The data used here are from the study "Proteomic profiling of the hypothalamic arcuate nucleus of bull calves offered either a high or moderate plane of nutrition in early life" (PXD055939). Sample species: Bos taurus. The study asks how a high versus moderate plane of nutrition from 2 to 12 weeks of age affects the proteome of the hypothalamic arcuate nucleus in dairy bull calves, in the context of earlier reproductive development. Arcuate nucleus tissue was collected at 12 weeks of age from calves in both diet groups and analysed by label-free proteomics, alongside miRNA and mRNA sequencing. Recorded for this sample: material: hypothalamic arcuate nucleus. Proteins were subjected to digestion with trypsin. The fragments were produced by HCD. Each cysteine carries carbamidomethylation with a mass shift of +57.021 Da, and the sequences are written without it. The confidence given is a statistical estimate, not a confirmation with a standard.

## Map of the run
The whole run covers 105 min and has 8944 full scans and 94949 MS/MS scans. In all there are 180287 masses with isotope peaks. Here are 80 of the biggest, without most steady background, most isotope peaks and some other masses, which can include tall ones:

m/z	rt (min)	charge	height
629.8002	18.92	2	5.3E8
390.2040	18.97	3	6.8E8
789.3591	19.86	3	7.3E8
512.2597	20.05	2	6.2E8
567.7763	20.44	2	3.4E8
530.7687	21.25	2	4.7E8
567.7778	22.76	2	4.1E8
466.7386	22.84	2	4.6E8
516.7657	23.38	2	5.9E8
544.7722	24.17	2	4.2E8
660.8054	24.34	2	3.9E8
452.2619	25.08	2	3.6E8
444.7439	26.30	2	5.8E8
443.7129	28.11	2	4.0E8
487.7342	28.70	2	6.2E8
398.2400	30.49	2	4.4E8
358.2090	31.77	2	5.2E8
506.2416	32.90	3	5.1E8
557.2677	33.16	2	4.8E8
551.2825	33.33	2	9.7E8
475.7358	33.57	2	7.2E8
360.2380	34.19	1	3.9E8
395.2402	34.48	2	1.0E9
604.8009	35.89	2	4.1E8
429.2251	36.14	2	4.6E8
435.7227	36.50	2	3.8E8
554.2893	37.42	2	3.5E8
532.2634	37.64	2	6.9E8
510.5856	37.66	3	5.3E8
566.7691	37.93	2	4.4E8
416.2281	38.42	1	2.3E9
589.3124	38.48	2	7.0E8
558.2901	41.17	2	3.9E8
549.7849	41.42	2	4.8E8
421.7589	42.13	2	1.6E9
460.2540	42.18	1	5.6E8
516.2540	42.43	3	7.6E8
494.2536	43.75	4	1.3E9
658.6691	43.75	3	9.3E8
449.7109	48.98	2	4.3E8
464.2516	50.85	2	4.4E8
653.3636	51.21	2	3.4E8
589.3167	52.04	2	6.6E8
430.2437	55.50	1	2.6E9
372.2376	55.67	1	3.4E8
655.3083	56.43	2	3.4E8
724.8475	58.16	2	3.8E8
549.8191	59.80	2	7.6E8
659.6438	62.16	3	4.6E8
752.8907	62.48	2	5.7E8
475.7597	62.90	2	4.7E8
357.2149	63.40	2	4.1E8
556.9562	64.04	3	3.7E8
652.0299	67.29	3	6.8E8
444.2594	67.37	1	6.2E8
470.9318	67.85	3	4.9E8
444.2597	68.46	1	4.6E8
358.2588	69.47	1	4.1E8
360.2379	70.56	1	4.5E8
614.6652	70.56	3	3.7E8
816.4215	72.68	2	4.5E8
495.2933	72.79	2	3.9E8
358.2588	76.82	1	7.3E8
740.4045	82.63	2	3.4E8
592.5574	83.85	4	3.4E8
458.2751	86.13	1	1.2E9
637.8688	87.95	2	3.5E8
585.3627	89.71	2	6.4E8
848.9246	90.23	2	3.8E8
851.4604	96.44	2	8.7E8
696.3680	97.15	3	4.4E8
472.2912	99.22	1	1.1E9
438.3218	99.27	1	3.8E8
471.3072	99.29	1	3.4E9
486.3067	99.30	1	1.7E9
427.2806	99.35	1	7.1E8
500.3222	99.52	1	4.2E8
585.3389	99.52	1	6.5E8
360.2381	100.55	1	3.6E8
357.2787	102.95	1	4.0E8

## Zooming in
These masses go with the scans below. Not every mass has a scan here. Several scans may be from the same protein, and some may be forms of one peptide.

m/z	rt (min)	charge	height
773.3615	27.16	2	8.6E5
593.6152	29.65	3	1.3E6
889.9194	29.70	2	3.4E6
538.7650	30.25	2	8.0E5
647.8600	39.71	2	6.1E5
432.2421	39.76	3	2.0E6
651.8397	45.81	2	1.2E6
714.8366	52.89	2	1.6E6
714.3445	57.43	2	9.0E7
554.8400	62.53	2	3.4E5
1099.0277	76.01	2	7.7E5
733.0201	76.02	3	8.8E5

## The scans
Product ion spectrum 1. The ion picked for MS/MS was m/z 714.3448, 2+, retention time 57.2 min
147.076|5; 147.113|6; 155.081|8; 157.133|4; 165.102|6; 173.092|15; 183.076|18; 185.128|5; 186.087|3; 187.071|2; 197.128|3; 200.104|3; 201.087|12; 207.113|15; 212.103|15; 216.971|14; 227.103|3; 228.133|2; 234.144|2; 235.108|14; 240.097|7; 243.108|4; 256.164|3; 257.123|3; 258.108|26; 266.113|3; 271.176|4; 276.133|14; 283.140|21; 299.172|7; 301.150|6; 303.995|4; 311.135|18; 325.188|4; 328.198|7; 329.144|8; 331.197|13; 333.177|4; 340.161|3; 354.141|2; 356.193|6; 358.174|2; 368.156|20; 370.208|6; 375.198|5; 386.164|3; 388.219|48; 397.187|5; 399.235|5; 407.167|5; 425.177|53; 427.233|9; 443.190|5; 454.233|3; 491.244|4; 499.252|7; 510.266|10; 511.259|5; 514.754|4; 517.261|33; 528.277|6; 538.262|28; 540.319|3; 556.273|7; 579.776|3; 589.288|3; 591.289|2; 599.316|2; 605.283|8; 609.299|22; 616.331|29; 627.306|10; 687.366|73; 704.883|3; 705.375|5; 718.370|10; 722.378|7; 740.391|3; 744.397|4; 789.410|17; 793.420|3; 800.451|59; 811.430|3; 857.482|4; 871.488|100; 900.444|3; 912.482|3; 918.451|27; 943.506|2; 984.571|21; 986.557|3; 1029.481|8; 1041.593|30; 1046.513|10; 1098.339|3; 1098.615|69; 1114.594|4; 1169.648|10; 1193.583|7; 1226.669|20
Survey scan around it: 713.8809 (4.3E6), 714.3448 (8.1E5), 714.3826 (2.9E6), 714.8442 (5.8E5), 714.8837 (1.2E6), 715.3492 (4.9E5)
Ranking: {"YAFQEALNSAGEK": "highly likely, 90%"}
Protein: Thioredoxin (TXN, O97680)
Peaks accounted for:
* 147.11 = y1+
* 207.11 = a2+
* 235.11 = b2+
* 333.18 = y3+
* 491.24 = y5+
* 514.75 = y10-H2O++
* 605.28 = y6+
* 718.37 = y7+
* 789.41 = y8+
* 900.44 = y9-H2O+
* 918.45 = y9+
* 1029.48 = y10-NH3+
* 1046.51 = y10+
* 1193.58 = y11+
Looks chimeric with: EAGAGGLAIAVEGPSK [z=2] - b2+ 201.09, y2+ 234.14, b3+ 258.11, b4+ 329.14, y3+ 331.20, b5+ 386.16, y4+ 388.22, b6+ 443.19, y5+ 517.26, b7+ 556.27, y6+ 616.33, b8+ 627.31, y7+ 687.37, b9+ 740.39, y8+ 800.45, b10+ 811.43, y9+ 871.49, y10+ 984.57, y11+ 1041.59, y12+ 1098.62, y13+ 1169.65, y14+ 1226.67

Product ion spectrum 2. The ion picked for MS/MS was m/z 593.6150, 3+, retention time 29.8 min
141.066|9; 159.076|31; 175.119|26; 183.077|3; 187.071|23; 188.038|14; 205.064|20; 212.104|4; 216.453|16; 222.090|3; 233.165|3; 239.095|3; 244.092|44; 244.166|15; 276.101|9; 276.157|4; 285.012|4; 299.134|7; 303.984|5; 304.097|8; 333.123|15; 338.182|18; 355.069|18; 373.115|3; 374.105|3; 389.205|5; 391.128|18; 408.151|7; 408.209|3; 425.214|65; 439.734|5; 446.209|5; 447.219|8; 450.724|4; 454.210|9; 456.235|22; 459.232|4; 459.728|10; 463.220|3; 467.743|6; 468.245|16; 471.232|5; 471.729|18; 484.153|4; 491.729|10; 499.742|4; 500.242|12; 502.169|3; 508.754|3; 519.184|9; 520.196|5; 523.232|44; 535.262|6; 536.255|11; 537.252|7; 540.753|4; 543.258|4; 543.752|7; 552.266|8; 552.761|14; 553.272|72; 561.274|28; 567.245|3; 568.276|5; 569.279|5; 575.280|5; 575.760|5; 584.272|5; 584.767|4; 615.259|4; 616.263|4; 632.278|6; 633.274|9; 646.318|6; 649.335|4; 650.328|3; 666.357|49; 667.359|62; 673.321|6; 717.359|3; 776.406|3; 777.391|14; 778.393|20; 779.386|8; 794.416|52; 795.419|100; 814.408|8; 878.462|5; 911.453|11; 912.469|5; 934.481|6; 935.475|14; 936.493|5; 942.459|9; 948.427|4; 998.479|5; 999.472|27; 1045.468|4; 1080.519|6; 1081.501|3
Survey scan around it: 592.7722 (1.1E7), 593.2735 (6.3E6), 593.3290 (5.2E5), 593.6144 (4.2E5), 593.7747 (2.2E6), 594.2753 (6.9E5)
Ranking: {"AQEGPGQAEPPAAAAEER": "highly likely, 90%"}
Protein: Na(+)/H(+) exchange regulatory cofactor NHE-RF1 (NHERF1, Q3SZK8)
Peaks accounted for:
* 175.12 = y1+
* 183.08 = b2-NH3+
* 456.24 = y9++
* 575.28 = y5+
* 646.32 = y6+
* 717.36 = y7+
* 814.41 = y8+
* 911.45 = y9+
* 1045.47 = b11-NH3+
Looks chimeric with: DAGM[+15.9949]QLQSYR [z=2] - b2+ 187.07, b3+ 244.09, y2+ 338.18, b4+ 391.13, y3+ 425.21, y4+ 553.27, b6+ 632.28, y5+ 666.36, y6+ 794.42, y8+ 998.48

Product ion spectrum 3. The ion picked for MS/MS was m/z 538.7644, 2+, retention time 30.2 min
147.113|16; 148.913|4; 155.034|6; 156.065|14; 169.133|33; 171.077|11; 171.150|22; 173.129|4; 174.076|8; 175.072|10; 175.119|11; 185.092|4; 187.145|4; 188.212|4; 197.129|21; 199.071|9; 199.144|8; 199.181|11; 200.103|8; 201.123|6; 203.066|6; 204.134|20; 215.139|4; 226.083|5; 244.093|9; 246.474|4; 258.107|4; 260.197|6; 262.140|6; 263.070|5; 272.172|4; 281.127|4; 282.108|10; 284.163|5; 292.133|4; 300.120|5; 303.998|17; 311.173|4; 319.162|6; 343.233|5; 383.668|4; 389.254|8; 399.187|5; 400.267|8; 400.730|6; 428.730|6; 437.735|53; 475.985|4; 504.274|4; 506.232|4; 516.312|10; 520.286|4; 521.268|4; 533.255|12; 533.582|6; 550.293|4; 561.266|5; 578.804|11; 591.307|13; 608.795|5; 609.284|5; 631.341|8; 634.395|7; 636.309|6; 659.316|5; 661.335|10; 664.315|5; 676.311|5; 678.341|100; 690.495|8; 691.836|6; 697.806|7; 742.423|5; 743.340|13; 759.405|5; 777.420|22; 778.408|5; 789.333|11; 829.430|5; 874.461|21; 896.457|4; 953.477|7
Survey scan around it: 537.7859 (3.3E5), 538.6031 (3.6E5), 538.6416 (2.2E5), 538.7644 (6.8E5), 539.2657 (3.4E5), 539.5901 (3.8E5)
Ranking: {"DSPVSSDITR": "almost certain, 99%"}
Protein: Lipopolysaccharide-responsive and beige-like anchor protein (LRBA, A0A3Q1MGD3)
Peaks accounted for:
* 175.07 = a2+
* 175.12 = y1+
* 203.07 = b2+
* 282.11 = b3-H2O+
* 300.12 = b3+
* 389.25 = y3+
* 399.19 = b4+
* 428.73 = y8-H2O++
* 437.74 = y8++
* 504.27 = y4+
* 591.31 = y5+
* 678.34 = y6+
* 759.41 = y7-H2O+
* 777.42 = y7+
* 874.46 = y8+

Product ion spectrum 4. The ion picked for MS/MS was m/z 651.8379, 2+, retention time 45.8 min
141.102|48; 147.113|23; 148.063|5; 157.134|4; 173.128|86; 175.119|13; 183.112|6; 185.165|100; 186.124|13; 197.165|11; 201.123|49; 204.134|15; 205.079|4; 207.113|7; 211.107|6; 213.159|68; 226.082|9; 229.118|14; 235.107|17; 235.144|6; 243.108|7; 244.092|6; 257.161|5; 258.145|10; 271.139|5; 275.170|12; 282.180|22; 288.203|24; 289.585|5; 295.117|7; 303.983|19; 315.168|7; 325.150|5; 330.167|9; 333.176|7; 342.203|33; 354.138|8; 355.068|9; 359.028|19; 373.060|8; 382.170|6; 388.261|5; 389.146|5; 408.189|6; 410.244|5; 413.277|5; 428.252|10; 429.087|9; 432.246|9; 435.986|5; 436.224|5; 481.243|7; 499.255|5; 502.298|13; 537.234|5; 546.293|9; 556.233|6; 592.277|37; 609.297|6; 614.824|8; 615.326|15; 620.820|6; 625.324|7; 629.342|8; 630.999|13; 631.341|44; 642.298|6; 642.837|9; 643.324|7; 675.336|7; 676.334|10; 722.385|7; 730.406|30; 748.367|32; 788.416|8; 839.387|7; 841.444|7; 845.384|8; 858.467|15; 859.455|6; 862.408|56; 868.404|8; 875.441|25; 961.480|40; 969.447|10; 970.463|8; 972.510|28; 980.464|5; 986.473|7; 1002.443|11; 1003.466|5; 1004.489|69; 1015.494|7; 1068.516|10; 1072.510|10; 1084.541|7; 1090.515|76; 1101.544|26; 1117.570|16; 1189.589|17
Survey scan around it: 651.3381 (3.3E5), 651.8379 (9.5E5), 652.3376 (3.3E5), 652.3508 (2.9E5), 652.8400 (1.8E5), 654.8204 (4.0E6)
Ranking: {"IVEVNGVCVEGK": "almost certain, 99%"}
Protein: Na(+)/H(+) exchange regulatory cofactor NHE-RF1 (NHERF1, Q3SZK8)
Peaks accounted for:
* 147.11 = y1+
* 185.17 = a2+
* 186.12 = y2-H2O+
* 204.13 = y2+
* 213.16 = b2+
* 271.14 = internal-VNG
* 315.17 = y3-H2O+
* 333.18 = y3+
* 342.20 = b3+
* 389.15 = internal-CVE
* 432.25 = y4+
* 481.24 = y9++
* 592.28 = y5+
* 642.84 = precursor-H2O++
* 643.32 = precursor-NH3++
* 748.37 = y7+
* 845.38 = y8-NH3+
* 862.41 = y8+
* 961.48 = y9+
* 1072.51 = y10-H2O+
* 1090.52 = y10+
* 1189.59 = y11+

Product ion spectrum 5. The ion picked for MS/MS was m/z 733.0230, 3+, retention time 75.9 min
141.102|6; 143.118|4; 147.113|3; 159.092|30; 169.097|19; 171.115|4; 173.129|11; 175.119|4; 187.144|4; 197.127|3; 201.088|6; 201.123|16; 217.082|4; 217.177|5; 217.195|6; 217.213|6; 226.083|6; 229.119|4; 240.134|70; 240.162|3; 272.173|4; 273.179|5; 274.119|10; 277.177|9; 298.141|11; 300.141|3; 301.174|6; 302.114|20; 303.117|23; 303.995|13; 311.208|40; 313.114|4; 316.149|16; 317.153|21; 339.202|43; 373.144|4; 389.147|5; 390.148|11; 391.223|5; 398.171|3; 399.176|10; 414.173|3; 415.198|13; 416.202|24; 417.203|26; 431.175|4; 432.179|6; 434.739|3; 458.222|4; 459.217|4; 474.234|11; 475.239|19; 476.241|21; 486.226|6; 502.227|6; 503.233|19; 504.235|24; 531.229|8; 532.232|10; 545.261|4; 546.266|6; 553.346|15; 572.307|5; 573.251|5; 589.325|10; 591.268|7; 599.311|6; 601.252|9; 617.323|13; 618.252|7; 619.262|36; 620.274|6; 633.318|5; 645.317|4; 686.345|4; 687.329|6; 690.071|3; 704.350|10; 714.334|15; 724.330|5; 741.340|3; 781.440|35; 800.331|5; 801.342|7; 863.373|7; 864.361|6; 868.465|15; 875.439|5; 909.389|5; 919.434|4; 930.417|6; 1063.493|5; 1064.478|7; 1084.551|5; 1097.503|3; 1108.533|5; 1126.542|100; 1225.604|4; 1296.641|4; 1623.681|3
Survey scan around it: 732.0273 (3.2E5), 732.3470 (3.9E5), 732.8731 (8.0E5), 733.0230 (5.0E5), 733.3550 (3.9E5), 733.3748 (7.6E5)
Ranking: {"ENSPEALAETASESPMPPLAR": "highly likely, 90%"}
Protein: Na(+)/H(+) exchange regulatory cofactor NHE-RF1 (NHERF1, Q3SZK8)
Peaks accounted for:
* 175.12 = y1+
* 226.08 = b2-H2O+
* 277.18 = y5++
* 313.11 = b3-H2O+
* 391.22 = y7++
* 434.74 = y8++
* 553.35 = y5+
* 741.34 = b7+
* 781.44 = y7+
* 868.47 = y8+
* 1084.55 = y10+

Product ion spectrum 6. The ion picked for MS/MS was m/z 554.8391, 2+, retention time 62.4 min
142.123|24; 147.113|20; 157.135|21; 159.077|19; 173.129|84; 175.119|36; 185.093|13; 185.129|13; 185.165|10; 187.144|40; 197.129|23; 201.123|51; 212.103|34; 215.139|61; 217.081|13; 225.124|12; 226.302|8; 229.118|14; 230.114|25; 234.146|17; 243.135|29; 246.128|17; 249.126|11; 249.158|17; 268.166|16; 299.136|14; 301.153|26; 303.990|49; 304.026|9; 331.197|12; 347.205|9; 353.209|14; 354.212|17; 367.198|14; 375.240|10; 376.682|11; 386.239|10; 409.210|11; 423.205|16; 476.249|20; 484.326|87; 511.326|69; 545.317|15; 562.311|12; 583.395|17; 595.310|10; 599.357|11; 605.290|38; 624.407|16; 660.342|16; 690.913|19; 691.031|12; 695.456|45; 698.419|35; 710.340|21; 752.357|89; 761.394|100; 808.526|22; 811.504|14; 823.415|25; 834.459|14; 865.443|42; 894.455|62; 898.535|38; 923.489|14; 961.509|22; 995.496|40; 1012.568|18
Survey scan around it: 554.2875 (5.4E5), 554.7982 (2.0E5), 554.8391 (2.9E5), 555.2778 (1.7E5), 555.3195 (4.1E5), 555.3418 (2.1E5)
Ranking: {"SAAAIALPPVAK": "almost certain, 99%"}
Protein: Lipopolysaccharide-responsive and beige-like anchor protein (LRBA, A0A3Q1MGD3)
Peaks accounted for:
* 147.11 = y1+
* 159.08 = b2+
* 201.12 = y2-NH3+
* 212.10 = b3-H2O+
* 230.11 = b3+
* 301.15 = b4+
* 511.33 = y5+
* 624.41 = y6+
* 695.46 = y7+
* 808.53 = y8+

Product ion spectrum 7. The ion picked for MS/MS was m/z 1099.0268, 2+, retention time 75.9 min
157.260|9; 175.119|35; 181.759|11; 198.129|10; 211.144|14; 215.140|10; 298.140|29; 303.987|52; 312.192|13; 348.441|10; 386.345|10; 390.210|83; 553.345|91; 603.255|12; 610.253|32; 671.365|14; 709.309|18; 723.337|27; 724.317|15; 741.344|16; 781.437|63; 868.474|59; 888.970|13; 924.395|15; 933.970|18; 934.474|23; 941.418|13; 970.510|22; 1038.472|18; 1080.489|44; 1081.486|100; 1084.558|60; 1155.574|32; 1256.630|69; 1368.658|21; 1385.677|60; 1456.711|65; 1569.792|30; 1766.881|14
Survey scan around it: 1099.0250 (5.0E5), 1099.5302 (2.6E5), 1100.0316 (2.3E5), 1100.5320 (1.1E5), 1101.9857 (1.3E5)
The same neutral mass as scan 5, at another charge and at about the same time. Recurring here: scan 5's b7+, y1+, y5+, y7+, y8+ and y10+.
Ranking: {"ENSPEALAETASESPMPPLAR": "almost certain, 99%"}
Protein: Na(+)/H(+) exchange regulatory cofactor NHE-RF1 (NHERF1, Q3SZK8)
Peaks accounted for:
* 175.12 = y1+
* 211.14 = internal-PL
* 298.14 = internal-PEA
* 553.35 = y5+
* 610.25 = b6-H2O+
* 723.34 = b7-H2O+
* 724.32 = b7-NH3+
* 741.34 = b7+
* 781.44 = y7+
* 868.47 = y8+
* 924.40 = b9-NH3+
* 933.97 = y18++
* 934.47 = y18++ iso1
* 941.42 = b9+
* 1084.56 = y10+
* 1155.57 = y11+
* 1256.63 = y12+
* 1368.66 = y13-NH3+
* 1385.68 = y13+
* 1456.71 = y14+
* 1569.79 = y15+

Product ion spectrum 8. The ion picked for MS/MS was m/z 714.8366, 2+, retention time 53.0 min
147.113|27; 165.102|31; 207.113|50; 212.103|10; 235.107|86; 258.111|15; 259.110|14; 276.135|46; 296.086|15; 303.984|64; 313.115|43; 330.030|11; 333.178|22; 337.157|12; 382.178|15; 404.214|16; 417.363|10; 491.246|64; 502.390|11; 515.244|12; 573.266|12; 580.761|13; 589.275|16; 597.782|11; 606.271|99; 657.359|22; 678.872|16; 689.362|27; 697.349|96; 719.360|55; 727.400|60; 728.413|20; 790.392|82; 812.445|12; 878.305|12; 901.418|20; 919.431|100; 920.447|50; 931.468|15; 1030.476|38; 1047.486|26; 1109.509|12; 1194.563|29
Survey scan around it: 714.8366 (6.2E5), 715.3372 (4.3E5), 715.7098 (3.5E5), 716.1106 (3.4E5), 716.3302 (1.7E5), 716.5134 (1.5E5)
Against scan 1, this peptide measures about 0.98 Da heavier. The peaks in common include scan 1's b2+, y1+, y3+ and y5+. Moved by the same mass: that scan's y6+ to 606.27, y7+ to 719.36, y8+ to 790.39, y9+ to 919.43, y10+ to 1047.49.
Ranking: {"YAFQEALN[+0.9840]SAGEK": "almost certain, 99%"}
Protein: Thioredoxin (TXN, O97680)
Peaks accounted for:
* 147.11 = y1+
* 207.11 = a2+
* 235.11 = b2+
* 276.14 = internal-FQ
* 333.18 = y3+
* 382.18 = b3+
* 404.21 = y4+
* 491.25 = y5+
* 515.24 = y10-H2O++
* 589.28 = y11-NH3++
* 597.78 = y11++
* 606.27 = y6+
* 719.36 = y7+
* 790.39 = y8+
* 901.42 = y9-H2O+
* 919.43 = y9+
* 1030.48 = y10-NH3+
* 1047.49 = y10+
* 1194.56 = y11+

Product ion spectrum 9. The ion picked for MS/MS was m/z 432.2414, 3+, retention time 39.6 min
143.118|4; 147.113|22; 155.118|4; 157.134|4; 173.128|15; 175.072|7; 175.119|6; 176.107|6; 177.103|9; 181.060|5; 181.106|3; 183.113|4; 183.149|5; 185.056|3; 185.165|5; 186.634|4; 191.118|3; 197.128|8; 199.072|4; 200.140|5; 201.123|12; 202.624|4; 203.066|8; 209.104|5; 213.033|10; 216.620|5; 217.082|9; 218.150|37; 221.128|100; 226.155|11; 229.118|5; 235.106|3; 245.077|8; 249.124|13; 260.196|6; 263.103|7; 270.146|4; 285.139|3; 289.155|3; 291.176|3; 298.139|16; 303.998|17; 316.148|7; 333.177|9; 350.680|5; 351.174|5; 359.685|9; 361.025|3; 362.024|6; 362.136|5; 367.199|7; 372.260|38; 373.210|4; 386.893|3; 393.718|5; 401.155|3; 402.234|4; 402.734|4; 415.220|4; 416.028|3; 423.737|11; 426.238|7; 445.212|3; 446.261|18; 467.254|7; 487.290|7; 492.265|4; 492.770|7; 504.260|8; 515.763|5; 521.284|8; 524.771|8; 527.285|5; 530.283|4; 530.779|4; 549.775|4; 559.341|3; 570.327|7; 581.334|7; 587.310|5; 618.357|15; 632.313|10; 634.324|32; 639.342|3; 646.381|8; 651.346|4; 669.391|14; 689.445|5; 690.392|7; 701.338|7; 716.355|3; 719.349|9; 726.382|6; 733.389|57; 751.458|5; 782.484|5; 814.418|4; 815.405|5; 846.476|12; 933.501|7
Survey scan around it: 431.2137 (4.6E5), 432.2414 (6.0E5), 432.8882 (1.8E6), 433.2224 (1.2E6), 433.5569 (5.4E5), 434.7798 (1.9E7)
Ranking: {"QLAHAQSILDAK": "almost certain, 99%"}
Protein: EBP cholestenol delta-isomerase (EBP, A0AAA9SXN0)
Peaks accounted for:
* 147.11 = y1+
* 200.14 = y2-H2O+
* 201.12 = y2-NH3+
* 216.62 = b4-H2O++
* 218.15 = y2+
* 316.15 = y3-NH3+
* 333.18 = y3+
* 359.69 = b7-H2O++
* 426.24 = precursor-H2O+++
* 446.26 = y4+
* 504.26 = b5-NH3+
* 521.28 = b5+
* 527.29 = y10++
* 530.28 = b10-H2O++
* 530.78 = b10-NH3++
* 559.34 = y5+
* 632.31 = b6-NH3+
* 646.38 = y6+
* 719.35 = b7-NH3+
Looks chimeric with: TFDSIVM[+15.9949]DPKK [z=3] - b2+ 249.12, y3+ 372.26, y4+ 487.29, y5+ 634.32, y6+ 733.39, y7+ 846.48, y8+ 933.50

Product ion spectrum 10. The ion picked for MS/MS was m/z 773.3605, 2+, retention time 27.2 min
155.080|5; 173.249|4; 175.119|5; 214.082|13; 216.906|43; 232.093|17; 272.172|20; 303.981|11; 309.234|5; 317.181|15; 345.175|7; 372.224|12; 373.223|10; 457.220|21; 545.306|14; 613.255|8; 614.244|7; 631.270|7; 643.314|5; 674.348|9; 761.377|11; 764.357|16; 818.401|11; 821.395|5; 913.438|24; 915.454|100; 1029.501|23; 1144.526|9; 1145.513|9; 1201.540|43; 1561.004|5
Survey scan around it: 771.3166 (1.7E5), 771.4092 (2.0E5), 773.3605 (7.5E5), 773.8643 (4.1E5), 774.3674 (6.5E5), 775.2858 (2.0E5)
Ranking: {"SSGIGDNPGSETATPR": "almost certain, 99%"}
Protein: Lipopolysaccharide-responsive and beige-like anchor protein (LRBA, A0A3Q1MGD3)
Peaks accounted for:
* 155.08 = internal-PG
* 175.12 = y1+
* 214.08 = b3-H2O+
* 232.09 = b3+
* 272.17 = y2+
* 317.18 = a4+
* 345.18 = b4+
* 373.22 = y3+
* 545.31 = y5+
* 613.26 = b7-H2O+
* 614.24 = b7-NH3+
* 631.27 = b7+
* 674.35 = y6+
* 761.38 = y7+
* 764.36 = precursor-H2O++
* 818.40 = y8+
* 915.45 = y9+
* 1029.50 = y10+
* 1144.53 = y11+
* 1201.54 = y12+

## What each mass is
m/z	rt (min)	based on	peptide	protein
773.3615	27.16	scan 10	SSGIGDNPGSETATPR	LRBA
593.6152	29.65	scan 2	AQEGPGQAEPPAAAAEER	NHERF1
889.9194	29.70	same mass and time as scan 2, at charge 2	AQEGPGQAEPPAAAAEER	NHERF1
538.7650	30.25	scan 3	DSPVSSDITR	LRBA
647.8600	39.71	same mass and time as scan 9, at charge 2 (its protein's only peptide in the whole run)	QLAHAQSILDAK	EBP (rests on one peptide)
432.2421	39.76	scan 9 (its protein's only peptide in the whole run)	QLAHAQSILDAK	EBP (rests on one peptide)
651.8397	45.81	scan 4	IVEVNGVCVEGK	NHERF1
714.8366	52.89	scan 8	YAFQEALN[+0.9840]SAGEK	TXN
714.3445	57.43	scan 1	YAFQEALNSAGEK	TXN
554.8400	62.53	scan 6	SAAAIALPPVAK	LRBA
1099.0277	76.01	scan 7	ENSPEALAETASESPMPPLAR	NHERF1
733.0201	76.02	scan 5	ENSPEALAETASESPMPPLAR	NHERF1

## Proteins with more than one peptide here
- Scans 2, 4, 5 and 7: 3 peptides of Na(+)/H(+) exchange regulatory cofactor NHE-RF1 (NHERF1, Q3SZK8). These scans cover residues 113-130, 207-218 and 275-295 of its 368 residues.
- Scans 3, 6 and 10: 3 peptides of Lipopolysaccharide-responsive and beige-like anchor protein (LRBA, A0A3Q1MGD3). These scans cover residues 214-225, 979-988 and 2669-2684 of its 2857 residues.